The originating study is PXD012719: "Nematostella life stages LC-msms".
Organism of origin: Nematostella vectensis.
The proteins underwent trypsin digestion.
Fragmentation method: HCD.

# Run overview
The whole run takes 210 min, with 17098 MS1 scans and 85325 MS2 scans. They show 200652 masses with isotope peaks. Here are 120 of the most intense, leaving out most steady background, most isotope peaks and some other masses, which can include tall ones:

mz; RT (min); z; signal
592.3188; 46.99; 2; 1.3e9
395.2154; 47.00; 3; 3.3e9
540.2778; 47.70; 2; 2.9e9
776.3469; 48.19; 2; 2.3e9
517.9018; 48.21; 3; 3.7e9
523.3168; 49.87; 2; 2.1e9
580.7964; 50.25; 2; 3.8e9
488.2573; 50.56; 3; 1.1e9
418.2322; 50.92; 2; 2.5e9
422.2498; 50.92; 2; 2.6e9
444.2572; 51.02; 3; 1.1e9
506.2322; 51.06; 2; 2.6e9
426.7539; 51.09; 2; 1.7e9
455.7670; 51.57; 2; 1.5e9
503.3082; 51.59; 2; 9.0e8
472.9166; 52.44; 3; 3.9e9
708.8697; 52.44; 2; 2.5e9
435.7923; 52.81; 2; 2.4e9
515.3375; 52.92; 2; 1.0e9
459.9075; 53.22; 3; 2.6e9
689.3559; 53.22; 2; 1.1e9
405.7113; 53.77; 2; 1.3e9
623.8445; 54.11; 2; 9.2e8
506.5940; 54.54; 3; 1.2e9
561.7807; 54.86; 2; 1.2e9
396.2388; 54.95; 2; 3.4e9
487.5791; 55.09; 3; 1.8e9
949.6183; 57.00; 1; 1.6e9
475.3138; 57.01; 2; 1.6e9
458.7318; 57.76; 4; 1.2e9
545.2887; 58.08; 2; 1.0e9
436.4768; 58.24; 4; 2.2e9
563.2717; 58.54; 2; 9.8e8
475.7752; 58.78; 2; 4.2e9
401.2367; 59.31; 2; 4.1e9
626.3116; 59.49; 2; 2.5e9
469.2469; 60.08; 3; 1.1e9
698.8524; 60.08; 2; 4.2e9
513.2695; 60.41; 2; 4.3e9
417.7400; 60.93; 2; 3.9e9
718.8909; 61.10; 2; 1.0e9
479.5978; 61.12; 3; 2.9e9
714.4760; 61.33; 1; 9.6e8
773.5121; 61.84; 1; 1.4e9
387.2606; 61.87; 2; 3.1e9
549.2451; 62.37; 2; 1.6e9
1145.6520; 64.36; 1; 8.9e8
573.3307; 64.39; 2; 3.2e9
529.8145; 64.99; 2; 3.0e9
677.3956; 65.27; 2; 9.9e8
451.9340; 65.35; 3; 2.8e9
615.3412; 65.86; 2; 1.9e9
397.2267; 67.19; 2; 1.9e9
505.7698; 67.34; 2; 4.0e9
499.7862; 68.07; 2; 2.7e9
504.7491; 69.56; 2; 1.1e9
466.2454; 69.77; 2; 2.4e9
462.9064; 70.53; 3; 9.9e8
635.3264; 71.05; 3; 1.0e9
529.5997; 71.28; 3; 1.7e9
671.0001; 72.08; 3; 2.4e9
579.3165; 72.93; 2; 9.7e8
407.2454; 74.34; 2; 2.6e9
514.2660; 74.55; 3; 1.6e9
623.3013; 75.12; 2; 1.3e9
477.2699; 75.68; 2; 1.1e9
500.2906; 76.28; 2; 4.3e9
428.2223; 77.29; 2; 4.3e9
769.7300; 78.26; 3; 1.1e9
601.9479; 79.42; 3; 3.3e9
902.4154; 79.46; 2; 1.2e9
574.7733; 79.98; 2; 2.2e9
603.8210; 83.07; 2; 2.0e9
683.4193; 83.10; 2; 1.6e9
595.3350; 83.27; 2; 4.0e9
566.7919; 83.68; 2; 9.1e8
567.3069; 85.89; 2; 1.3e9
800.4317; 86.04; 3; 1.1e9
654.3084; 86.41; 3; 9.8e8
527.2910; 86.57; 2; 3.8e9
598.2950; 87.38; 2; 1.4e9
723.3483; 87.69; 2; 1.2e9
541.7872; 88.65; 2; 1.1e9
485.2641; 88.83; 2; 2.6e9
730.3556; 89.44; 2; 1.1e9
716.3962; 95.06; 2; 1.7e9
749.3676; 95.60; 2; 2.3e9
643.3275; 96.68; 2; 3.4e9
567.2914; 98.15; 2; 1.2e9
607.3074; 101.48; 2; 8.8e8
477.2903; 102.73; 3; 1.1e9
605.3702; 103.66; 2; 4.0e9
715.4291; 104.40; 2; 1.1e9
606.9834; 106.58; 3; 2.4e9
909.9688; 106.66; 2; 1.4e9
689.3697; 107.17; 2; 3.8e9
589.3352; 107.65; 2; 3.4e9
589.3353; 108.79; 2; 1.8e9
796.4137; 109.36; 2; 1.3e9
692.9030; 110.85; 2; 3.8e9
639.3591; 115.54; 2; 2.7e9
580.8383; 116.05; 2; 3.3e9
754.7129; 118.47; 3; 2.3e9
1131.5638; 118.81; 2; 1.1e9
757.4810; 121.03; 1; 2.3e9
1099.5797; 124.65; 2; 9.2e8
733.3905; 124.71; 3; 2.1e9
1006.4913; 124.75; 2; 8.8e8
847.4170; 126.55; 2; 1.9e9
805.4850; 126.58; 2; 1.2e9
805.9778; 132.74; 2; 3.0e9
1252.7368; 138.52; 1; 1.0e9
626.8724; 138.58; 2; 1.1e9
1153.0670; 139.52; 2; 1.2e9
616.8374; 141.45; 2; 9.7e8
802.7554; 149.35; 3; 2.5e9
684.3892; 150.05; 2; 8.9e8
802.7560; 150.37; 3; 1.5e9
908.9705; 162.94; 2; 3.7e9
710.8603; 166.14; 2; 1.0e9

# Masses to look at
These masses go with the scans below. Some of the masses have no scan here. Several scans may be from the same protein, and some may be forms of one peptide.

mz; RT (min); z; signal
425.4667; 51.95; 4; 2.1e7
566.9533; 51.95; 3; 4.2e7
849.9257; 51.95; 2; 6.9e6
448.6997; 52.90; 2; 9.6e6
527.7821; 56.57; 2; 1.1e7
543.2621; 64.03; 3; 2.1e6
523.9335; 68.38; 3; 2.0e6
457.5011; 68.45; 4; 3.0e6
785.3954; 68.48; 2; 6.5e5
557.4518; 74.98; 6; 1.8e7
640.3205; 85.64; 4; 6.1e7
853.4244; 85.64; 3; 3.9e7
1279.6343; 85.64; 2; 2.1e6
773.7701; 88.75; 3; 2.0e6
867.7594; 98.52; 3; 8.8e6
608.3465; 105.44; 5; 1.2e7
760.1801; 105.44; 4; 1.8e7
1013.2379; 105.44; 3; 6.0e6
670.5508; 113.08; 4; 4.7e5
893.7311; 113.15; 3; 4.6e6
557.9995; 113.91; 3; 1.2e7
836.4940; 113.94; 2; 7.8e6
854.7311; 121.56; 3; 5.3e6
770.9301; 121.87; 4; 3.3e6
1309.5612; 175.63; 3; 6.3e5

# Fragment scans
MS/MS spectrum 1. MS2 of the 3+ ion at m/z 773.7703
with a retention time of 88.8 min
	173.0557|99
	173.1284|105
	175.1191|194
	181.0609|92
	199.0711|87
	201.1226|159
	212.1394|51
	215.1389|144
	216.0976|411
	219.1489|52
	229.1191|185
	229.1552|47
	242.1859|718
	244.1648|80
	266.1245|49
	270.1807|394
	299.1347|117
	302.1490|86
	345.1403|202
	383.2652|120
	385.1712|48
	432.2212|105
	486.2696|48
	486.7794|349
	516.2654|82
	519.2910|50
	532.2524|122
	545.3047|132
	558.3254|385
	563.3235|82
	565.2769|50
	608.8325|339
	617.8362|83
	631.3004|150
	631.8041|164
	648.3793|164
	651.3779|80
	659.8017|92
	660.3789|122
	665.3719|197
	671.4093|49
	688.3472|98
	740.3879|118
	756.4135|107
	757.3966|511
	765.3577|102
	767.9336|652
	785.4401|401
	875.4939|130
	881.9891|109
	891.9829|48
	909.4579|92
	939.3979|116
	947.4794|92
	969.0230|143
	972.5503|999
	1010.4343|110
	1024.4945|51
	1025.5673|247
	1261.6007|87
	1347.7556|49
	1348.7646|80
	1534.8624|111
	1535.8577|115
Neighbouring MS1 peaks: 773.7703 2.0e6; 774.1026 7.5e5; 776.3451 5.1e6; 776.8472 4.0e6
First choice: [+57.0215]-VILHQHPPGPTIPGFLPNSLK (0.35)
Identified fragments:
	173.0557|99 ?
	173.1284|105 int. SL-CO
	175.1191|194 ?
	181.0609|92 ?
	199.0711|87 ?
	201.1226|159 int. SL
	212.1394|51 ?
	215.1389|144 int. TI
	216.0976|411 ?
	219.1489|52 ?
	229.1191|185 ?
	229.1552|47 ?
	242.1859|718 a2
	244.1648|80 ?
	266.1245|49 int. HQ
	270.1807|394 b2
	299.1347|117 int. PNS
	302.1490|86 int. PGF
	345.1403|202 ?
	383.2652|120 b3
	385.1712|48 ?
	432.2212|105 ?
	486.2696|48 ?
	486.7794|349 y9(2+)
	516.2654|82 int. LHQH
	519.2910|50 ?
	532.2524|122 ?
	545.3047|132 ?
	558.3254|385 y5
	563.3235|82 ?
	565.2769|50 ?
	608.8325|339 b11-H2O(2+)
	617.8362|83 b11(2+)
	631.3004|150 ?
	631.8041|164 ?
	648.3793|164 b5
	651.3779|80 ?
	659.8017|92 ?
	660.3789|122 ?
	665.3719|197 b12-H2O(2+)
	671.4093|49 y6
	688.3472|98 ?
	740.3879|118 ?
	756.4135|107 ?
	757.3966|511 ?
	765.3577|102 ?
	767.9336|652 y15(2+)
	785.4401|401 b6
	875.4939|130 y8
	881.9891|109 ?
	891.9829|48 y17-NH3(2+)
	909.4579|92 ?
	939.3979|116 ?
	947.4794|92 ?
	969.0230|143 y18(2+)
	972.5503|999 y9
	1010.4343|110 ?
	1024.4945|51 ?
	1025.5673|247 y19(2+)
	1261.6007|87 ?
	1347.7556|49 b12
	1348.7646|80 b12 iso1
	1534.8624|111 y15
	1535.8577|115 y15 iso1

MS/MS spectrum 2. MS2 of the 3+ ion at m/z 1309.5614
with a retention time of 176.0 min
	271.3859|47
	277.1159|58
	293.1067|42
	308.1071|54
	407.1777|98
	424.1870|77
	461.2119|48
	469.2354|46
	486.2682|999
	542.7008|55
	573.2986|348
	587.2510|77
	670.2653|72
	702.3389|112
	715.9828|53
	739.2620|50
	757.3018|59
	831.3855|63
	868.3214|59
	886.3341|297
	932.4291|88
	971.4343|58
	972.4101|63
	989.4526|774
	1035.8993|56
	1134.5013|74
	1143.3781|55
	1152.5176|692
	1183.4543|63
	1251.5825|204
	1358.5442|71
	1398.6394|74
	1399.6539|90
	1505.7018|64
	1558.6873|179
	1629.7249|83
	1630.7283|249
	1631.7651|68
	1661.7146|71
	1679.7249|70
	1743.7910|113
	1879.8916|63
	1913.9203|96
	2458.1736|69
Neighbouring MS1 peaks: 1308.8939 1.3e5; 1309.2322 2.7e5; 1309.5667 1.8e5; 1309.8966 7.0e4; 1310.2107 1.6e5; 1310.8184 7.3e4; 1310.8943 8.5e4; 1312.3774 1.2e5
First choice: EFFMDSEPC[+57.0215]TLDC[+57.0215]TMFGLLAC[+57.0215]FVYGTEESPQNK with an M+3 precursor (0.90)
Identified fragments:
	271.3859|47 ?
	277.1159|58 b2
	293.1067|42 ?
	308.1071|54 int. C[+57.0215]F
	407.1777|98 int. C[+57.0215]FV
	424.1870|77 b3
	461.2119|48 ?
	469.2354|46 y4-NH3
	486.2682|999 y4
	542.7008|55 ?
	573.2986|348 y5
	587.2510|77 int. PC[+57.0215]TLD
	670.2653|72 ?
	702.3389|112 y6
	715.9828|53 ?
	739.2620|50 ?
	757.3018|59 ?
	831.3855|63 y7
	868.3214|59 b7-H2O
	886.3341|297 b7
	932.4291|88 y8
	971.4343|58 y9-H2O
	972.4101|63 ?
	989.4526|774 y9
	1035.8993|56 ?
	1134.5013|74 y10-H2O
	1143.3781|55 ?
	1152.5176|692 y10
	1183.4543|63 ?
	1251.5825|204 y11
	1358.5442|71 ?
	1398.6394|74 ?
	1399.6539|90 ?
	1505.7018|64 ?
	1558.6873|179 y13
	1629.7249|83 y14
	1630.7283|249 y14 iso1
	1631.7651|68 ?
	1661.7146|71 ?
	1679.7249|70 ?
	1743.7910|113 ?
	1879.8916|63 ?
	1913.9203|96 ?
	2458.1736|69 ?

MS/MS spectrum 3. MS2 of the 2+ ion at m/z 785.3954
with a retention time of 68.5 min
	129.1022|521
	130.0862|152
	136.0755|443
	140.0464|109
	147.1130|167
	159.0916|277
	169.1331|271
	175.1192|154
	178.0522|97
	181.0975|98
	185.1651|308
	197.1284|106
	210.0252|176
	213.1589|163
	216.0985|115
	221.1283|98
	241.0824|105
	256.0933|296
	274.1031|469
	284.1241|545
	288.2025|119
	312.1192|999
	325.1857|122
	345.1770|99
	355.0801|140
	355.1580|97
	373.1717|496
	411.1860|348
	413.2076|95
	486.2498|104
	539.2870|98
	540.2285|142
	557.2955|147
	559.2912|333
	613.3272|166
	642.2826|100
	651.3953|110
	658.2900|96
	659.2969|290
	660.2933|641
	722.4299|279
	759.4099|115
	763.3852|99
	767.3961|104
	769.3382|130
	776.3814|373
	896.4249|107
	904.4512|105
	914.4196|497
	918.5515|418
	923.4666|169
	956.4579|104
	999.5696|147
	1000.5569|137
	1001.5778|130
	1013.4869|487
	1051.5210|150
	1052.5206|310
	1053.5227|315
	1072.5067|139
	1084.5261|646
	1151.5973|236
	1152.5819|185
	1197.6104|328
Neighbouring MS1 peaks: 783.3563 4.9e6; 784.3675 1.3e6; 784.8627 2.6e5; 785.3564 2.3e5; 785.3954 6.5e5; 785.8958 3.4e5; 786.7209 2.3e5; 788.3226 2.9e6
First choice: GSEVLAVEGDLSHEK (0.99)
Identified fragments:
	129.1022|521 y1-H2O
	130.0862|152 y1-NH3
	136.0755|443 ?
	140.0464|109 ?
	147.1130|167 y1
	159.0916|277 ?
	169.1331|271 ?
	175.1192|154 ?
	178.0522|97 ?
	181.0975|98 ?
	185.1651|308 ?
	197.1284|106 ?
	210.0252|176 ?
	213.1589|163 ?
	216.0985|115 ?
	221.1283|98 ?
	241.0824|105 ?
	256.0933|296 b3-H2O
	274.1031|469 b3
	284.1241|545 ?
	288.2025|119 ?
	312.1192|999 ?
	325.1857|122 ?
	345.1770|99 a4
	355.0801|140 ?
	355.1580|97 b4-H2O
	373.1717|496 b4
	411.1860|348 ?
	413.2076|95 y3
	486.2498|104 b5
	539.2870|98 b6-H2O
	540.2285|142 ?
	557.2955|147 b6
	559.2912|333 ?
	613.3272|166 y5
	642.2826|100 ?
	651.3953|110 ?
	658.2900|96 ?
	659.2969|290 ?
	660.2933|641 ?
	722.4299|279 ?
	759.4099|115 ?
	763.3852|99 ?
	767.3961|104 b8-H2O
	769.3382|130 ?
	776.3814|373 parent-H2O(2+)
	896.4249|107 ?
	904.4512|105 ?
	914.4196|497 y8
	918.5515|418 ?
	923.4666|169 ?
	956.4579|104 ?
	999.5696|147 ?
	1000.5569|137 ?
	1001.5778|130 ?
	1013.4869|487 y9
	1051.5210|150 ?
	1052.5206|310 b11-H2O
	1053.5227|315 b11-H2O iso1
	1072.5067|139 ?
	1084.5261|646 y10
	1151.5973|236 ?
	1152.5819|185 ?
	1197.6104|328 y11

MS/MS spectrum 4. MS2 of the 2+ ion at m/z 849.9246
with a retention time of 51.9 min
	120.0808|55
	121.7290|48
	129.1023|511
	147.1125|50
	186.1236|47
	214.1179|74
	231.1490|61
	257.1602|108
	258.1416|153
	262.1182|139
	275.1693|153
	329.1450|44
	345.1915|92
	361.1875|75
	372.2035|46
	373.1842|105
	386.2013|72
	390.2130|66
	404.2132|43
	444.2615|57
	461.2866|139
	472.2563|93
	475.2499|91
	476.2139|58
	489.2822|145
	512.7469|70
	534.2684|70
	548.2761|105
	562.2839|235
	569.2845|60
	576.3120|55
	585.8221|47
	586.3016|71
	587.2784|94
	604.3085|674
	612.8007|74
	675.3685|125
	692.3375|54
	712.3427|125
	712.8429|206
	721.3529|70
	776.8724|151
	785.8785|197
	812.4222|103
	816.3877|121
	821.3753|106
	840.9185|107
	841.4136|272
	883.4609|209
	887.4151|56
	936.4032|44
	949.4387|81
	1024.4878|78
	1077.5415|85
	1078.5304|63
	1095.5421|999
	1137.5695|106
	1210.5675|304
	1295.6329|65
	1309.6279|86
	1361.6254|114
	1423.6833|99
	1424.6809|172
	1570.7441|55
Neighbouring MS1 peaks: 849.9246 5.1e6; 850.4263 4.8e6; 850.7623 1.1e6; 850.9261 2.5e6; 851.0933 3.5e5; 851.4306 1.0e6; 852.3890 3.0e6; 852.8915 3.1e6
First choice: KFNVDPDAHLSAEQK (0.99)
Identified fragments:
	120.0808|55 F immonium
	121.7290|48 ?
	129.1023|511 y1-H2O
	147.1125|50 y1
	186.1236|47 int. NV-CO
	214.1179|74 int. NV
	231.1490|61 ?
	257.1602|108 y2-H2O
	258.1416|153 y2-NH3
	262.1182|139 int. FN
	275.1693|153 y2
	329.1450|44 int. NVD
	345.1915|92 ?
	361.1875|75 int. FNV
	372.2035|46 b3-H2O
	373.1842|105 b3-NH3
	386.2013|72 y3-H2O
	390.2130|66 b3
	404.2132|43 y3
	444.2615|57 ?
	461.2866|139 a4
	472.2563|93 b4-NH3
	475.2499|91 y4
	476.2139|58 int. FNVD
	489.2822|145 b4
	512.7469|70 b9(2+)
	534.2684|70 int. PDAHL
	548.2761|105 y10(2+)
	562.2839|235 y5
	569.2845|60 b10(2+)
	576.3120|55 a5
	585.8221|47 ?
	586.3016|71 b5-H2O
	587.2784|94 b5-NH3
	604.3085|674 b5
	612.8007|74 b11(2+)
	675.3685|125 y6
	692.3375|54 ?
	712.3427|125 y13(2+)
	712.8429|206 b13(2+)
	721.3529|70 ?
	776.8724|151 b14(2+)
	785.8785|197 y14(2+)
	812.4222|103 y7
	816.3877|121 b7
	821.3753|106 ?
	840.9185|107 parent-H2O(2+)
	841.4136|272 parent-NH3(2+)
	883.4609|209 y8
	887.4151|56 b8
	936.4032|44 ?
	949.4387|81 ?
	1024.4878|78 b9
	1077.5415|85 y10-H2O
	1078.5304|63 ?
	1095.5421|999 y10
	1137.5695|106 b10
	1210.5675|304 y11
	1295.6329|65 b12
	1309.6279|86 y12
	1361.6254|114 ?
	1423.6833|99 y13
	1424.6809|172 b13
	1570.7441|55 y14

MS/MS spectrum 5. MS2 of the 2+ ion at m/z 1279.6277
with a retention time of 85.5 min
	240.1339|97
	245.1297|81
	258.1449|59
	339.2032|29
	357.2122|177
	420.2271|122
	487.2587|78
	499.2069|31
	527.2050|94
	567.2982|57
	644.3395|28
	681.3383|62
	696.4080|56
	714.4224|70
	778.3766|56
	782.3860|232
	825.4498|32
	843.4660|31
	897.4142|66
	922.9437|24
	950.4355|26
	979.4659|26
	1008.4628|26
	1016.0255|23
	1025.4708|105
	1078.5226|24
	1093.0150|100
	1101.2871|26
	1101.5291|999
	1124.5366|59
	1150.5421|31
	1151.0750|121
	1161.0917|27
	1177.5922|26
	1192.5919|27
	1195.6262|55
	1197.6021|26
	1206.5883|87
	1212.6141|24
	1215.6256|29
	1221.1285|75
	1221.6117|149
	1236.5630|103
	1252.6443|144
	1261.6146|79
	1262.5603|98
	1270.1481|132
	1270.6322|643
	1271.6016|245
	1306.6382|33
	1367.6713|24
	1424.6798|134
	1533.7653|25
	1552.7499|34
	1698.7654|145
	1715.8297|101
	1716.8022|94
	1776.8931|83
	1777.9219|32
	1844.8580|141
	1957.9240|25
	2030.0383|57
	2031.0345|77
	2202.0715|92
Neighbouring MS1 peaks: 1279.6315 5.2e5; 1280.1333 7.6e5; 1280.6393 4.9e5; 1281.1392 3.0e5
First choice: EKVPFIEYQGDKVQDTNFC[+57.0215]IK (0.99)
Identified fragments:
	240.1339|97 b2-H2O
	245.1297|81 int. PF
	258.1449|59 b2
	339.2032|29 b3-H2O
	357.2122|177 b3
	420.2271|122 y3
	487.2587|78 int. PFIE
	499.2069|31 ?
	527.2050|94 ?
	567.2982|57 y4
	644.3395|28 ?
	681.3383|62 y5
	696.4080|56 b6-H2O
	714.4224|70 b6
	778.3766|56 int. PFIEYQ
	782.3860|232 y6
	825.4498|32 b7-H2O
	843.4660|31 b7
	897.4142|66 y7
	922.9437|24 y15(2+)
	950.4355|26 ?
	979.4659|26 y16(2+)
	1008.4628|26 y8-NH3
	1016.0255|23 ?
	1025.4708|105 y8
	1078.5226|24 ?
	1093.0150|100 y18-NH3(2+)
	1101.2871|26 ?
	1101.5291|999 y18(2+)
	1124.5366|59 y9
	1150.5421|31 ?
	1151.0750|121 y19(2+)
	1161.0917|27 ?
	1177.5922|26 ?
	1192.5919|27 ?
	1195.6262|55 ?
	1197.6021|26 ?
	1206.5883|87 b20(2+)
	1212.6141|24 ?
	1215.6256|29 ?
	1221.1285|75 ?
	1221.6117|149 ?
	1236.5630|103 ?
	1252.6443|144 y10
	1261.6146|79 ?
	1262.5603|98 ?
	1270.1481|132 ?
	1270.6322|643 parent-H2O(2+)
	1271.6016|245 ?
	1306.6382|33 b11
	1367.6713|24 y11
	1424.6798|134 y12
	1533.7653|25 b13
	1552.7499|34 y13
	1698.7654|145 y14-NH3
	1715.8297|101 y14
	1716.8022|94 ?
	1776.8931|83 b15
	1777.9219|32 ?
	1844.8580|141 y15
	1957.9240|25 y16
	2030.0383|57 ?
	2031.0345|77 ?
	2202.0715|92 y18

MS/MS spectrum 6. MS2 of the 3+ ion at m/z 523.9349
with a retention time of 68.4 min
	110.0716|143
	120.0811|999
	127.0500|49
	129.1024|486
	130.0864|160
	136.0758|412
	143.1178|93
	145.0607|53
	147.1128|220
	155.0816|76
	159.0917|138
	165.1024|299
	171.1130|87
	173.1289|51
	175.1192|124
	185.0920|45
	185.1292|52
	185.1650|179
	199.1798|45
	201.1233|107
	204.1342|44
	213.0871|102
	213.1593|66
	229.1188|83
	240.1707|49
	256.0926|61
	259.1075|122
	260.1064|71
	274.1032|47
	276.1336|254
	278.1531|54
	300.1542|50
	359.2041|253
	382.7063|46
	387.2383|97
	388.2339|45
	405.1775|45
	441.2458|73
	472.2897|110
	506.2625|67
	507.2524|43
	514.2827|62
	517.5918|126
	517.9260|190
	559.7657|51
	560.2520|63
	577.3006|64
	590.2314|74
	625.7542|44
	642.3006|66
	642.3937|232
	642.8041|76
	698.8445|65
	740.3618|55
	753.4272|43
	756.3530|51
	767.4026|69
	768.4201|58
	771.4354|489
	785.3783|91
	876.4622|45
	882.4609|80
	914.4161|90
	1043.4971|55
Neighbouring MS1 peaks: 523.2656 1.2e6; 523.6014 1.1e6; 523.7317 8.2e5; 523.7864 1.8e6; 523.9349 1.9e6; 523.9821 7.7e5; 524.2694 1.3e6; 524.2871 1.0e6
The same neutral mass as scan 3, in a different charge state and at about the same time. Recurring here: that scan's b3, y1 and y8.
First choice: GSEVLAVEGDLSHEK (0.90)
Identified fragments:
	110.0716|143 H immonium
	120.0811|999 ?
	127.0500|49 b2-H2O
	129.1024|486 y1-H2O
	130.0864|160 y1-NH3
	136.0758|412 ?
	143.1178|93 ?
	145.0607|53 b2
	147.1128|220 y1
	155.0816|76 ?
	159.0917|138 ?
	165.1024|299 ?
	171.1130|87 ?
	173.1289|51 ?
	175.1192|124 ?
	185.0920|45 ?
	185.1292|52 ?
	185.1650|179 ?
	199.1798|45 ?
	201.1233|107 ?
	204.1342|44 ?
	213.0871|102 ?
	213.1593|66 ?
	229.1188|83 ?
	240.1707|49 ?
	256.0926|61 b3-H2O
	259.1075|122 ?
	260.1064|71 ?
	274.1032|47 b3
	276.1336|254 ?
	278.1531|54 ?
	300.1542|50 ?
	359.2041|253 ?
	382.7063|46 ?
	387.2383|97 ?
	388.2339|45 ?
	405.1775|45 ?
	441.2458|73 ?
	472.2897|110 ?
	506.2625|67 ?
	507.2524|43 y9(2+)
	514.2827|62 ?
	517.5918|126 ?
	517.9260|190 parent-H2O(3+)
	559.7657|51 ?
	560.2520|63 ?
	577.3006|64 ?
	590.2314|74 ?
	625.7542|44 ?
	642.3006|66 ?
	642.3937|232 ?
	642.8041|76 ?
	698.8445|65 ?
	740.3618|55 ?
	753.4272|43 ?
	756.3530|51 ?
	767.4026|69 ?
	768.4201|58 ?
	771.4354|489 ?
	785.3783|91 y7
	876.4622|45 ?
	882.4609|80 ?
	914.4161|90 y8
	1043.4971|55 ?

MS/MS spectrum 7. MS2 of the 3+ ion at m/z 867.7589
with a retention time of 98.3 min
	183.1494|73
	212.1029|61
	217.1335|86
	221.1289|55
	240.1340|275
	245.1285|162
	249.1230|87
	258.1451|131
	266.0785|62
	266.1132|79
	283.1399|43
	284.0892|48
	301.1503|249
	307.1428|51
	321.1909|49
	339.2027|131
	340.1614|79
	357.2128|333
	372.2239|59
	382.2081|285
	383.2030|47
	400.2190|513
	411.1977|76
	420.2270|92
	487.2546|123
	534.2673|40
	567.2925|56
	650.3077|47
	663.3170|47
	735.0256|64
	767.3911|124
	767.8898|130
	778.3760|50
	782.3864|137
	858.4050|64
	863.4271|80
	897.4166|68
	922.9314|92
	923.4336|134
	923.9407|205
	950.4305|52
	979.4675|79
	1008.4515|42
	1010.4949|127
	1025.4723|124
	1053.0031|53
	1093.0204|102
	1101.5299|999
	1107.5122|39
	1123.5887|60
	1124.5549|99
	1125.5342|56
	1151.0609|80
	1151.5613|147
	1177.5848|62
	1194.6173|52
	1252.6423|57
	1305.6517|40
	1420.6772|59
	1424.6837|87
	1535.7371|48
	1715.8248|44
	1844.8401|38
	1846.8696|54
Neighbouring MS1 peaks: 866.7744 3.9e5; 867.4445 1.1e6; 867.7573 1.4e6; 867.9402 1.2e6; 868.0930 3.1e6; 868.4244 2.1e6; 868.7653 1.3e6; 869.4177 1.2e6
Against scan 5, this peptide measures about 43.01 Da heavier. The peaks in common include scan 5's y10, y12, y14, y15, y15(2+), y16(2+), y18(2+) and y19(2+). Moved by the same mass: that scan's b2 to 301.1503, b3 to 400.2190.
First choice: [+43.0058]-EKVPFIEYQGDKVQDTNFC[+57.0215]IK (0.75); alternatively EK[+43.0058]VPFIEYQGDKVQDTNFC[+57.0215]IK (0.15)
Identified fragments (best match):
	183.1494|73 ?
	212.1029|61 ?
	217.1335|86 int. PF-CO
	221.1289|55 ?
	240.1340|275 b4-H2O(2+)
	245.1285|162 int. PF
	249.1230|87 ?
	258.1451|131 ?
	266.0785|62 ?
	266.1132|79 ?
	283.1399|43 b2-H2O
	284.0892|48 ?
	301.1503|249 b2
	307.1428|51 ?
	321.1909|49 ?
	339.2027|131 ?
	340.1614|79 ?
	357.2128|333 ?
	372.2239|59 a3
	382.2081|285 b3-H2O
	383.2030|47 ?
	400.2190|513 b3
	411.1977|76 ?
	420.2270|92 y3
	487.2546|123 int. PFIE
	534.2673|40 ?
	567.2925|56 y4
	650.3077|47 ?
	663.3170|47 ?
	735.0256|64 ?
	767.3911|124 ?
	767.8898|130 ?
	778.3760|50 int. PFIEYQ
	782.3864|137 y6
	858.4050|64 y14(2+)
	863.4271|80 ?
	897.4166|68 y7
	922.9314|92 y15(2+)
	923.4336|134 y15(2+) iso1
	923.9407|205 y15(2+) iso2
	950.4305|52 ?
	979.4675|79 y16(2+)
	1008.4515|42 y8-NH3
	1010.4949|127 ?
	1025.4723|124 y8
	1053.0031|53 y17(2+)
	1093.0204|102 y18-NH3(2+)
	1101.5299|999 y18(2+)
	1107.5122|39 y9-NH3
	1123.5887|60 ?
	1124.5549|99 ?
	1125.5342|56 ?
	1151.0609|80 y19(2+)
	1151.5613|147 y19(2+) iso1
	1177.5848|62 b9
	1194.6173|52 ?
	1252.6423|57 y10
	1305.6517|40 ?
	1420.6772|59 ?
	1424.6837|87 y12
	1535.7371|48 ?
	1715.8248|44 y14
	1844.8401|38 y15
	1846.8696|54 ?

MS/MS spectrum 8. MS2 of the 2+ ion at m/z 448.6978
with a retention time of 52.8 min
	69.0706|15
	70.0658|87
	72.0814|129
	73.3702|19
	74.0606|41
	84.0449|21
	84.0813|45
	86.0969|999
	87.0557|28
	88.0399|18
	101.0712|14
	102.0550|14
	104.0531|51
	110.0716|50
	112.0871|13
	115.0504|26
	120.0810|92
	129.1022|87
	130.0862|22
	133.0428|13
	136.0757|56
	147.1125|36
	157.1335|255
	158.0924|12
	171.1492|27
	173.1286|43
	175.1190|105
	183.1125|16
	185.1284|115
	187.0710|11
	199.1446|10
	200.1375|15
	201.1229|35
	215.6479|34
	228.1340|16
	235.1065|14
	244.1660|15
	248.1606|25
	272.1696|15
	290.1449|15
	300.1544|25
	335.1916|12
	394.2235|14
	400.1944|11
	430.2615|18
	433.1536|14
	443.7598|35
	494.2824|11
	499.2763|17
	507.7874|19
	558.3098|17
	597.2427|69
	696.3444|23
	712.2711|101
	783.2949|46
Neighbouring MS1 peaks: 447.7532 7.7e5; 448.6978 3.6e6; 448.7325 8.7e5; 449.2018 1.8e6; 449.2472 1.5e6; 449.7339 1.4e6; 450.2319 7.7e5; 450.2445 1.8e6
First choice: LADFC[+57.0215]DR (0.95)
Identified fragments:
	69.0706|15 ?
	70.0658|87 ?
	72.0814|129 ?
	73.3702|19 ?
	74.0606|41 ?
	84.0449|21 ?
	84.0813|45 ?
	86.0969|999 L/I immonium
	87.0557|28 ?
	88.0399|18 D immonium
	101.0712|14 ?
	102.0550|14 ?
	104.0531|51 ?
	110.0716|50 ?
	112.0871|13 R-NH3 immonium
	115.0504|26 ?
	120.0810|92 F immonium
	129.1022|87 ?
	130.0862|22 ?
	133.0428|13 C(cam) immonium
	136.0757|56 ?
	147.1125|36 ?
	157.1335|255 a2
	158.0924|12 y1-NH3
	171.1492|27 ?
	173.1286|43 ?
	175.1190|105 y1
	183.1125|16 ?
	185.1284|115 b2
	187.0710|11 int. AD
	199.1446|10 ?
	200.1375|15 ?
	201.1229|35 ?
	215.6479|34 ?
	228.1340|16 ?
	235.1065|14 ?
	244.1660|15 ?
	248.1606|25 ?
	272.1696|15 ?
	290.1449|15 y2
	300.1544|25 b3
	335.1916|12 ?
	394.2235|14 ?
	400.1944|11 ?
	430.2615|18 ?
	433.1536|14 y3-NH3
	443.7598|35 ?
	494.2824|11 ?
	499.2763|17 ?
	507.7874|19 ?
	558.3098|17 ?
	597.2427|69 y4
	696.3444|23 ?
	712.2711|101 y5
	783.2949|46 y6

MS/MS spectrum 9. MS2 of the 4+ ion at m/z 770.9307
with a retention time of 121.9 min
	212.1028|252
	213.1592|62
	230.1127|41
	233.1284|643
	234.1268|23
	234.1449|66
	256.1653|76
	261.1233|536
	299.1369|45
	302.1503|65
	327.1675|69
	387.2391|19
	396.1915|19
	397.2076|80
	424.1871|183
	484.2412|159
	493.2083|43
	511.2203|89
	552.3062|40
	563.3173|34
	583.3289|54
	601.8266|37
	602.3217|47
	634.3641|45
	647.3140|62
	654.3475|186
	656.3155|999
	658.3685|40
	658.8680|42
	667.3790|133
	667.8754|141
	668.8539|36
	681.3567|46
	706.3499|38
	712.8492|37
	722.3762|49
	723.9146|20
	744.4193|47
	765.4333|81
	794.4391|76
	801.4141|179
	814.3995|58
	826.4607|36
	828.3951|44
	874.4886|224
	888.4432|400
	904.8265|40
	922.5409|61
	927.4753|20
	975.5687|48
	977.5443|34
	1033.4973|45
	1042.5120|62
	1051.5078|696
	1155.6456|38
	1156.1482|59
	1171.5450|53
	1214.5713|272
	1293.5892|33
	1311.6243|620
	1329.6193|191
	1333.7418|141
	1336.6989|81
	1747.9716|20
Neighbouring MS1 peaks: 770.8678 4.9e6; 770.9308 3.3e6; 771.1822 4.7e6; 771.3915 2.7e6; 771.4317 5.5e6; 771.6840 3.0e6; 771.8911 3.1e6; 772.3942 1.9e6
First choice: [+43.0058]-VILHQHPPGPTIPGFLPNSLKLETYLR (0.25)
Identified fragments:
	212.1028|252 ?
	213.1592|62 ?
	230.1127|41 ?
	233.1284|643 ?
	234.1268|23 ?
	234.1449|66 ?
	256.1653|76 b2
	261.1233|536 ?
	299.1369|45 ?
	302.1503|65 ?
	327.1675|69 ?
	387.2391|19 ?
	396.1915|19 ?
	397.2076|80 ?
	424.1871|183 ?
	484.2412|159 ?
	493.2083|43 ?
	511.2203|89 ?
	552.3062|40 y4
	563.3173|34 ?
	583.3289|54 b16(3+)
	601.8266|37 b11-H2O(2+)
	602.3217|47 b11-NH3(2+)
	634.3641|45 b5
	647.3140|62 ?
	654.3475|186 ?
	656.3155|999 ?
	658.3685|40 b12-H2O(2+)
	658.8680|42 b12-NH3(2+)
	667.3790|133 b12(2+)
	667.8754|141 b12(2+) iso1
	668.8539|36 ?
	681.3567|46 y5
	706.3499|38 ?
	712.8492|37 ?
	722.3762|49 ?
	723.9146|20 y12(2+)
	744.4193|47 b14(2+)
	765.4333|81 ?
	794.4391|76 y6
	801.4141|179 ?
	814.3995|58 ?
	826.4607|36 ?
	828.3951|44 ?
	874.4886|224 b16(2+)
	888.4432|400 ?
	904.8265|40 y24(3+)
	922.5409|61 y7
	927.4753|20 ?
	975.5687|48 ?
	977.5443|34 ?
	1033.4973|45 ?
	1042.5120|62 ?
	1051.5078|696 ?
	1155.6456|38 y21(2+)
	1156.1482|59 y21(2+) iso1
	1171.5450|53 ?
	1214.5713|272 ?
	1293.5892|33 ?
	1311.6243|620 ?
	1329.6193|191 ?
	1333.7418|141 b12
	1336.6989|81 ?
	1747.9716|20 b16

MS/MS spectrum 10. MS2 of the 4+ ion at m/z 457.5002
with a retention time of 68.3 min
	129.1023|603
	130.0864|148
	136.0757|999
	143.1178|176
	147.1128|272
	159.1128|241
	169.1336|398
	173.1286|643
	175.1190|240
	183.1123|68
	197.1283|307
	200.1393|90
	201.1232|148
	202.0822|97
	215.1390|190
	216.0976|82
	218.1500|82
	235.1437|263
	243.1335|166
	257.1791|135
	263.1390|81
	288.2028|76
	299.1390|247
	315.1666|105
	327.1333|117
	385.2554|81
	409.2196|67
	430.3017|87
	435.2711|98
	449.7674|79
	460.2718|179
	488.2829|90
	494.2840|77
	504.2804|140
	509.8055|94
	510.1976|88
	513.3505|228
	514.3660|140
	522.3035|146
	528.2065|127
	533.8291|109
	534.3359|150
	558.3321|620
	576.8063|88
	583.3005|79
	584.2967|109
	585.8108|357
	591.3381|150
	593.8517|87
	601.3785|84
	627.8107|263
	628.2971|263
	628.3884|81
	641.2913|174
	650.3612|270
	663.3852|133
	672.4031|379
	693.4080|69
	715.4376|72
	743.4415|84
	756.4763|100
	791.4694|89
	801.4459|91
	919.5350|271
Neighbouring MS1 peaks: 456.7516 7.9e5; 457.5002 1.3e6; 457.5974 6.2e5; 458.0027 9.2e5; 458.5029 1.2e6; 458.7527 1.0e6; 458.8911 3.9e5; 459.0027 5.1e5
First choice: YYSNLAPVYKDLRPK (0.99)
Identified fragments:
	129.1023|603 y1-H2O
	130.0864|148 y1-NH3
	136.0757|999 Y immonium
	143.1178|176 ?
	147.1128|272 y1
	159.1128|241 ?
	169.1336|398 ?
	173.1286|643 ?
	175.1190|240 ?
	183.1123|68 ?
	197.1283|307 ?
	200.1393|90 ?
	201.1232|148 ?
	202.0822|97 ?
	215.1390|190 ?
	216.0976|82 ?
	218.1500|82 ?
	235.1437|263 ?
	243.1335|166 ?
	257.1791|135 y4(2+)
	263.1390|81 ?
	288.2028|76 ?
	299.1390|247 a2
	315.1666|105 int. SNL
	327.1333|117 b2
	385.2554|81 ?
	409.2196|67 ?
	430.3017|87 ?
	435.2711|98 ?
	449.7674|79 ?
	460.2718|179 y7(2+)
	488.2829|90 int. PVYK
	494.2840|77 ?
	504.2804|140 ?
	509.8055|94 y8(2+)
	510.1976|88 b4-H2O
	513.3505|228 y4
	514.3660|140 ?
	522.3035|146 ?
	528.2065|127 b4
	533.8291|109 ?
	534.3359|150 ?
	558.3321|620 y9(2+)
	576.8063|88 ?
	583.3005|79 ?
	584.2967|109 ?
	585.8108|357 ?
	591.3381|150 ?
	593.8517|87 y10(2+)
	601.3785|84 ?
	627.8107|263 ?
	628.2971|263 ?
	628.3884|81 ?
	641.2913|174 b5
	650.3612|270 ?
	663.3852|133 ?
	672.4031|379 ?
	693.4080|69 ?
	715.4376|72 ?
	743.4415|84 ?
	756.4763|100 y6
	791.4694|89 ?
	801.4459|91 ?
	919.5350|271 y7

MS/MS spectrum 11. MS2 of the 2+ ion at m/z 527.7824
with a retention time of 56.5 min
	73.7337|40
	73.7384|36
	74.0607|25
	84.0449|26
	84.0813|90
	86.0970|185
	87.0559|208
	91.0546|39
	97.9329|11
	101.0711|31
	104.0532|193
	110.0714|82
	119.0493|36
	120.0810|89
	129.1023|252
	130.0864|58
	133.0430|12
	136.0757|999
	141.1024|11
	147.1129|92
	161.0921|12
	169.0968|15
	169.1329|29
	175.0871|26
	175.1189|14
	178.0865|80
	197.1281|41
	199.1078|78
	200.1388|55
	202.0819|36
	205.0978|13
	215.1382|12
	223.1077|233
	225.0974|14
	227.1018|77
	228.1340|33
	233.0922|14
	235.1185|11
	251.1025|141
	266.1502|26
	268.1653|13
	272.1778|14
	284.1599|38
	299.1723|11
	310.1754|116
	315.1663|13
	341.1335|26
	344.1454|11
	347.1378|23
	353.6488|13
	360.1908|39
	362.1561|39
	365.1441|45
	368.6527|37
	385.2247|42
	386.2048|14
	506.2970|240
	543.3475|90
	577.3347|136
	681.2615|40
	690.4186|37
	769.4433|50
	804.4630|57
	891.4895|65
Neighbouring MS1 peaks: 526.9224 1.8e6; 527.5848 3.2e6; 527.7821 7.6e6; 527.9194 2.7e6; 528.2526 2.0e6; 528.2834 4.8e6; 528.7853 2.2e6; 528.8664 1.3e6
First choice: YSNLAPVYK (0.99)
Identified fragments:
	73.7337|40 ?
	73.7384|36 ?
	74.0607|25 ?
	84.0449|26 ?
	84.0813|90 K-NH3 immonium
	86.0970|185 L/I immonium
	87.0559|208 N immonium
	91.0546|39 ?
	97.9329|11 ?
	101.0711|31 ?
	104.0532|193 ?
	110.0714|82 ?
	119.0493|36 ?
	120.0810|89 ?
	129.1023|252 y1-H2O
	130.0864|58 y1-NH3
	133.0430|12 ?
	136.0757|999 Y immonium
	141.1024|11 int. AP-CO
	147.1129|92 y1
	161.0921|12 ?
	169.0968|15 int. AP
	169.1329|29 int. PV-CO
	175.0871|26 ?
	175.1189|14 ?
	178.0865|80 ?
	197.1281|41 int. PV
	199.1078|78 ?
	200.1388|55 int. NL-CO
	202.0819|36 int. SN
	205.0978|13 ?
	215.1382|12 ?
	223.1077|233 a2
	225.0974|14 ?
	227.1018|77 ?
	228.1340|33 int. NL
	233.0922|14 b2-H2O
	235.1185|11 ?
	251.1025|141 b2
	266.1502|26 ?
	268.1653|13 int. APV
	272.1778|14 ?
	284.1599|38 ?
	299.1723|11 int. NLA
	310.1754|116 y2
	315.1663|13 int. SNL
	341.1335|26 ?
	344.1454|11 ?
	347.1378|23 b3-H2O
	353.6488|13 ?
	360.1908|39 int. PVY
	362.1561|39 ?
	365.1441|45 b3
	368.6527|37 ?
	385.2247|42 ?
	386.2048|14 int. SNLA
	506.2970|240 y4
	543.3475|90 ?
	577.3347|136 y5
	681.2615|40 ?
	690.4186|37 y6
	769.4433|50 ?
	804.4630|57 y7
	891.4895|65 y8

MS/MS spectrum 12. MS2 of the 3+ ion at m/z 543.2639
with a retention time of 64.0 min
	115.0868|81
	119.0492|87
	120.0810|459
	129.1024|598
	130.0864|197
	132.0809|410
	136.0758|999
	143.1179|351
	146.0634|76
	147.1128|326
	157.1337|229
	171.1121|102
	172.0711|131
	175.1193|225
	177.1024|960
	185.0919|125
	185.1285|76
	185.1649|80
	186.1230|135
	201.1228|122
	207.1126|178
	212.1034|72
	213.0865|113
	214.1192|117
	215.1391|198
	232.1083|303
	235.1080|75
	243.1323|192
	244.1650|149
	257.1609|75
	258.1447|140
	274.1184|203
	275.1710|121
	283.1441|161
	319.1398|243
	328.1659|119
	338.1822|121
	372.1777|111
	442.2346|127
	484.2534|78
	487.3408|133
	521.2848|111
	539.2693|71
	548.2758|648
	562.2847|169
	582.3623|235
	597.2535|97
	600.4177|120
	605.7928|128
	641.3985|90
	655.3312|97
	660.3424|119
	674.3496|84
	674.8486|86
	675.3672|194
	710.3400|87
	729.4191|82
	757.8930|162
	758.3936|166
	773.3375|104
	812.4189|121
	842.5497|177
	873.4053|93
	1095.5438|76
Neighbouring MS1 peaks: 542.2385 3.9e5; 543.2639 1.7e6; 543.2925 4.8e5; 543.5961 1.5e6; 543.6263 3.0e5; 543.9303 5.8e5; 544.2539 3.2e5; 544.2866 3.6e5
Compared with scan 4, this peptide measures about 71.06 Da lighter. Shared peaks include that scan's y1, y2, y5, y6, y7, y10 and y10(2+). Moved by the same mass: that scan's b3 to 319.1398 (b2 here).
First choice: [+57.0215]-FNVDPDAHLSAEQK (0.70)
Identified fragments:
	115.0868|81 ?
	119.0492|87 ?
	120.0810|459 F immonium
	129.1024|598 y1-H2O
	130.0864|197 y1-NH3
	132.0809|410 ?
	136.0758|999 ?
	143.1179|351 ?
	146.0634|76 ?
	147.1128|326 y1
	157.1337|229 ?
	171.1121|102 ?
	172.0711|131 ?
	175.1193|225 ?
	177.1024|960 a1
	185.0919|125 ?
	185.1285|76 ?
	185.1649|80 ?
	186.1230|135 ?
	201.1228|122 ?
	207.1126|178 ?
	212.1034|72 ?
	213.0865|113 ?
	214.1192|117 ?
	215.1391|198 ?
	232.1083|303 ?
	235.1080|75 ?
	243.1323|192 ?
	244.1650|149 ?
	257.1609|75 y2-H2O
	258.1447|140 y2-NH3
	274.1184|203 ?
	275.1710|121 y2
	283.1441|161 ?
	319.1398|243 b2
	328.1659|119 ?
	338.1822|121 int. HLS
	372.1777|111 ?
	442.2346|127 y8(2+)
	484.2534|78 ?
	487.3408|133 ?
	521.2848|111 ?
	539.2693|71 y10-H2O(2+)
	548.2758|648 y10(2+)
	562.2847|169 y5
	582.3623|235 ?
	597.2535|97 ?
	600.4177|120 ?
	605.7928|128 y11(2+)
	641.3985|90 ?
	655.3312|97 ?
	660.3424|119 ?
	674.3496|84 ?
	674.8486|86 ?
	675.3672|194 y6
	710.3400|87 ?
	729.4191|82 ?
	757.8930|162 ?
	758.3936|166 ?
	773.3375|104 ?
	812.4189|121 y7
	842.5497|177 ?
	873.4053|93 ?
	1095.5438|76 y10

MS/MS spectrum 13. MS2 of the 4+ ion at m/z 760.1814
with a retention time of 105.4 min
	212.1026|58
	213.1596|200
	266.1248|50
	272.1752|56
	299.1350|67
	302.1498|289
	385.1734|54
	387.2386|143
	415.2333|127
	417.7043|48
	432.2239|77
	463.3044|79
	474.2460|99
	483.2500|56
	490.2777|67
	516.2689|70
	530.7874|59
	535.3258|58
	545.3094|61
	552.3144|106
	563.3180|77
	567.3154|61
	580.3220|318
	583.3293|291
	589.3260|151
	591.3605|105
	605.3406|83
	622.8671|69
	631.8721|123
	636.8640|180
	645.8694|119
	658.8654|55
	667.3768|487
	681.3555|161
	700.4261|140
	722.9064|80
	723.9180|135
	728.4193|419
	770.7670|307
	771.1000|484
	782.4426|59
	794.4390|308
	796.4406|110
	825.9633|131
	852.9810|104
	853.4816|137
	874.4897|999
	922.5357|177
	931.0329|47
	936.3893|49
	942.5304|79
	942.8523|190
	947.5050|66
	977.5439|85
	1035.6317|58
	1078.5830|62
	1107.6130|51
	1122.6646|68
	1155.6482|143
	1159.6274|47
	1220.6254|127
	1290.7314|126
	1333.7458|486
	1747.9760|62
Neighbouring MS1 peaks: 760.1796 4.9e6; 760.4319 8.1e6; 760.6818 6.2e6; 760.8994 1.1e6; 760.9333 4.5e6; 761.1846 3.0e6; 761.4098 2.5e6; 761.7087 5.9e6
First choice: VILHQHPPGPTIPGFLPNSLKLETYLR (0.99)
Identified fragments:
	212.1026|58 int. PN
	213.1596|200 b2
	266.1248|50 int. HQ
	272.1752|56 ?
	299.1350|67 int. PNS
	302.1498|289 int. PGF
	385.1734|54 ?
	387.2386|143 ?
	415.2333|127 int. IPGF
	417.7043|48 ?
	432.2239|77 ?
	463.3044|79 b4
	474.2460|99 ?
	483.2500|56 ?
	490.2777|67 b9(2+)
	516.2689|70 int. LHQH
	530.7874|59 ?
	535.3258|58 ?
	545.3094|61 ?
	552.3144|106 y4
	563.3180|77 int. PPGPTI
	567.3154|61 ?
	580.3220|318 b11-H2O(2+)
	583.3293|291 y15(3+)
	589.3260|151 b11(2+)
	591.3605|105 b5
	605.3406|83 ?
	622.8671|69 ?
	631.8721|123 ?
	636.8640|180 b12-H2O(2+)
	645.8694|119 b12(2+)
	658.8654|55 y11-NH3(2+)
	667.3768|487 y11(2+)
	681.3555|161 y5
	700.4261|140 a6
	722.9064|80 b14(2+)
	723.9180|135 y12(2+)
	728.4193|419 b6
	770.7670|307 y21(3+)
	771.1000|484 y21(3+) iso1
	782.4426|59 ?
	794.4390|308 y6
	796.4406|110 b15(2+)
	825.9633|131 y14(2+)
	852.9810|104 b16(2+)
	853.4816|137 b16(2+) iso1
	874.4897|999 y15(2+)
	922.5357|177 ?
	931.0329|47 y16(2+)
	936.3893|49 ?
	942.5304|79 ?
	942.8523|190 ?
	947.5050|66 ?
	977.5439|85 ?
	1035.6317|58 ?
	1078.5830|62 ?
	1107.6130|51 ?
	1122.6646|68 ?
	1155.6482|143 y21(2+)
	1159.6274|47 b11-H2O
	1220.6254|127 ?
	1290.7314|126 b12
	1333.7458|486 y11
	1747.9760|62 y15

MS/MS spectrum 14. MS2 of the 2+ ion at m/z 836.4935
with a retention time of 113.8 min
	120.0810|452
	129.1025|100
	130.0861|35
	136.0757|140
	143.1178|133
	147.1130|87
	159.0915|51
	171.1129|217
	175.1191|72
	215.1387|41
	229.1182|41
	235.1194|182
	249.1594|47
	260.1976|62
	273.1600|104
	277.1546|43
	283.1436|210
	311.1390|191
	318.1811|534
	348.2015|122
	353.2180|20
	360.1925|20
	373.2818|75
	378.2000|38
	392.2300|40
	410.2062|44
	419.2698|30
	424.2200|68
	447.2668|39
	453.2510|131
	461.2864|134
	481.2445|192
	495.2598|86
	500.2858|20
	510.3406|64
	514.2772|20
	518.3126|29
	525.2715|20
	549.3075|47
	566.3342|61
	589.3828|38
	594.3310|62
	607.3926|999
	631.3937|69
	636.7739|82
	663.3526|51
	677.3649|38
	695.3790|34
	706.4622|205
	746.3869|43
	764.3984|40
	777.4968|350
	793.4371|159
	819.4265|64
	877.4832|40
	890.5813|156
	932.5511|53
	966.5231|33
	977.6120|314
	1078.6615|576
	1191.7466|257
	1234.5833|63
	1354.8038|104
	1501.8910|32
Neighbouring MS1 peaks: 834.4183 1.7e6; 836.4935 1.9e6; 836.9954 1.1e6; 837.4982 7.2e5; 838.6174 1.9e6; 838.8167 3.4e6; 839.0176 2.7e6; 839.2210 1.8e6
First choice: AVFYLTSLAVPHLIK (0.99)
Identified fragments:
	120.0810|452 F immonium
	129.1025|100 y1-H2O
	130.0861|35 y1-NH3
	136.0757|140 Y immonium
	143.1178|133 a2
	147.1130|87 y1
	159.0915|51 ?
	171.1129|217 b2
	175.1191|72 ?
	215.1387|41 int. LT
	229.1182|41 ?
	235.1194|182 int. PH
	249.1594|47 int. YL-CO
	260.1976|62 y2
	273.1600|104 ?
	277.1546|43 int. YL
	283.1436|210 int. FY-CO
	311.1390|191 int. FY
	318.1811|534 b3
	348.2015|122 int. PHL
	353.2180|20 ?
	360.1925|20 int. YLT-H2O
	373.2818|75 y3
	378.2000|38 int. YLT
	392.2300|40 ?
	410.2062|44 int. VFY
	419.2698|30 ?
	424.2200|68 int. FYL
	447.2668|39 ?
	453.2510|131 a4
	461.2864|134 int. PHLI
	481.2445|192 b4
	495.2598|86 ?
	500.2858|20 ?
	510.3406|64 y4
	514.2772|20 ?
	518.3126|29 ?
	525.2715|20 int. FYLT
	549.3075|47 ?
	566.3342|61 a5
	589.3828|38 ?
	594.3310|62 b5
	607.3926|999 y5
	631.3937|69 ?
	636.7739|82 ?
	663.3526|51 ?
	677.3649|38 b6-H2O
	695.3790|34 b6
	706.4622|205 y6
	746.3869|43 ?
	764.3984|40 b7-H2O
	777.4968|350 y7
	793.4371|159 ?
	819.4265|64 ?
	877.4832|40 b8-H2O
	890.5813|156 y8
	932.5511|53 ?
	966.5231|33 b9
	977.6120|314 y9
	1078.6615|576 y10
	1191.7466|257 y11
	1234.5833|63 ?
	1354.8038|104 y12
	1501.8910|32 y13

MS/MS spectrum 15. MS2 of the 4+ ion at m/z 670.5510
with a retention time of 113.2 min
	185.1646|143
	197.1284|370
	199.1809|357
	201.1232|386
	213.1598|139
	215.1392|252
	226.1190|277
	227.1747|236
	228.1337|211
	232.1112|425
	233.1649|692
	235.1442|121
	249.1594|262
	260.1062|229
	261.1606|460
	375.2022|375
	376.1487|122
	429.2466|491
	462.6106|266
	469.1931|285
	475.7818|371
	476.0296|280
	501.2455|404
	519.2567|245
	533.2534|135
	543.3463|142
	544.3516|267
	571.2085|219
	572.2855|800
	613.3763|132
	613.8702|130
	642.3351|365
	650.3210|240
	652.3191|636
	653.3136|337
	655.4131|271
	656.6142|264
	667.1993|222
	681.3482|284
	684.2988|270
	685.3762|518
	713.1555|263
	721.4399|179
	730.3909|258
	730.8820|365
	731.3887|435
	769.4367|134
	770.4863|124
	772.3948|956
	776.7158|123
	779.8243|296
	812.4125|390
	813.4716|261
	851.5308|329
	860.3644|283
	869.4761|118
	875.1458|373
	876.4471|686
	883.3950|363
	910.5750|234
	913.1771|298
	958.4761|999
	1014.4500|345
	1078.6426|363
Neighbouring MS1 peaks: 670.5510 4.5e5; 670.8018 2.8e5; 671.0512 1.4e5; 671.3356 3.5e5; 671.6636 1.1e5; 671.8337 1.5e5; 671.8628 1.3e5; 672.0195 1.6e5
First choice: AMC[+57.0215]HAIQAMAEENTYWSLAYYR (0.90)
Identified fragments:
	185.1646|143 ?
	197.1284|370 ?
	199.1809|357 ?
	201.1232|386 ?
	213.1598|139 ?
	215.1392|252 ?
	226.1190|277 ?
	227.1747|236 ?
	228.1337|211 ?
	232.1112|425 ?
	233.1649|692 ?
	235.1442|121 ?
	249.1594|262 ?
	260.1062|229 ?
	261.1606|460 ?
	375.2022|375 ?
	376.1487|122 ?
	429.2466|491 ?
	462.6106|266 ?
	469.1931|285 ?
	475.7818|371 ?
	476.0296|280 ?
	501.2455|404 y3
	519.2567|245 ?
	533.2534|135 ?
	543.3463|142 ?
	544.3516|267 ?
	571.2085|219 b5
	572.2855|800 y4
	613.3763|132 ?
	613.8702|130 ?
	642.3351|365 ?
	650.3210|240 ?
	652.3191|636 ?
	653.3136|337 ?
	655.4131|271 ?
	656.6142|264 ?
	667.1993|222 ?
	681.3482|284 ?
	684.2988|270 b6
	685.3762|518 y5
	713.1555|263 ?
	721.4399|179 ?
	730.3909|258 ?
	730.8820|365 ?
	731.3887|435 ?
	769.4367|134 ?
	770.4863|124 ?
	772.3948|956 y6
	776.7158|123 ?
	779.8243|296 b14(2+)
	812.4125|390 ?
	813.4716|261 ?
	851.5308|329 ?
	860.3644|283 ?
	869.4761|118 ?
	875.1458|373 ?
	876.4471|686 ?
	883.3950|363 b8
	910.5750|234 ?
	913.1771|298 ?
	958.4761|999 y7
	1014.4500|345 b9
	1078.6426|363 ?

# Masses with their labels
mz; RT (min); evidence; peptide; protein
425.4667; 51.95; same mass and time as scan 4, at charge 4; KFNVDPDAHLSAEQK; Failed axon connections homolog (A7RZI7)
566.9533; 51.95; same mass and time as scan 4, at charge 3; KFNVDPDAHLSAEQK; Failed axon connections homolog (A7RZI7)
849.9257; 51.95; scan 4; KFNVDPDAHLSAEQK; Failed axon connections homolog (A7RZI7)
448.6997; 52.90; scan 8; LADFC[+57.0215]DR; Failed axon connections homolog (A7RZI7)
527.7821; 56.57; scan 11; YSNLAPVYK; Failed axon connections homolog (A7RZI7)
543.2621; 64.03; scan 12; [+57.0215]-FNVDPDAHLSAEQK (uncertain); Failed axon connections homolog (A7RZI7), if the peptide is right
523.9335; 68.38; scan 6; GSEVLAVEGDLSHEK; Ketoreductase domain-containing protein (A7RWS5)
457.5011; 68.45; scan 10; YYSNLAPVYKDLRPK; Failed axon connections homolog (A7RZI7)
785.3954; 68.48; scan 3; GSEVLAVEGDLSHEK; Ketoreductase domain-containing protein (A7RWS5)
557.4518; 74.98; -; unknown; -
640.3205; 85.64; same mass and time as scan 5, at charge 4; EKVPFIEYQGDKVQDTNFC[+57.0215]IK; Failed axon connections homolog (A7RZI7)
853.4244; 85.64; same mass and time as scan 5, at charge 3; EKVPFIEYQGDKVQDTNFC[+57.0215]IK; Failed axon connections homolog (A7RZI7)
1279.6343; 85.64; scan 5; EKVPFIEYQGDKVQDTNFC[+57.0215]IK; Failed axon connections homolog (A7RZI7)
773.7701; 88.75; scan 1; [+57.0215]-VILHQHPPGPTIPGFLPNSLK (only a guess); Failed axon connections homolog (A7RZI7), if the peptide is right
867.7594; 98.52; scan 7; [+43.0058]-EKVPFIEYQGDKVQDTNFC[+57.0215]IK (site uncertain); Failed axon connections homolog (A7RZI7)
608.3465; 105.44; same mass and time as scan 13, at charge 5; VILHQHPPGPTIPGFLPNSLKLETYLR; Failed axon connections homolog (A7RZI7)
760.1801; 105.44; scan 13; VILHQHPPGPTIPGFLPNSLKLETYLR; Failed axon connections homolog (A7RZI7)
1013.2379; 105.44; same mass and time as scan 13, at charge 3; VILHQHPPGPTIPGFLPNSLKLETYLR; Failed axon connections homolog (A7RZI7)
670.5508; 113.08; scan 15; AMC[+57.0215]HAIQAMAEENTYWSLAYYR; Failed axon connections homolog (A7RZI7)
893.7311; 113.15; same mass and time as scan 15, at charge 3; AMC[+57.0215]HAIQAMAEENTYWSLAYYR; Failed axon connections homolog (A7RZI7)
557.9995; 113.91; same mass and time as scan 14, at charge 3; AVFYLTSLAVPHLIK; Ketoreductase domain-containing protein (A7RWS5)
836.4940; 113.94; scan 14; AVFYLTSLAVPHLIK; Ketoreductase domain-containing protein (A7RWS5)
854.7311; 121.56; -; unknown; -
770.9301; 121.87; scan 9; [+43.0058]-VILHQHPPGPTIPGFLPNSLKLETYLR (only a guess); Failed axon connections homolog (A7RZI7), if the peptide is right
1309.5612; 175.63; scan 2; EFFMDSEPC[+57.0215]TLDC[+57.0215]TMFGLLAC[+57.0215]FVYGTEESPQNK with an M+3 precursor; Failed axon connections homolog (A7RZI7)

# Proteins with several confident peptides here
- Scans 2, 4, 5, 7, 8, 10, 11, 13 and 15: 8 peptides of Failed axon connections homolog (NEMVEDRAFT_v1g98829, A7RZI7). These scans cover residues 1-27, 46-66, 71-107, 118-132, 174-206 and 215-221 of its 230 residues. Scans 1, 9 and 12 may belong here too.
- Scans 3, 6 and 14: 2 peptides of Ketoreductase domain-containing protein (NEMVEDRAFT_v1g96329, A7RWS5). These scans cover residues 49-63 and 112-126 of its 252 residues.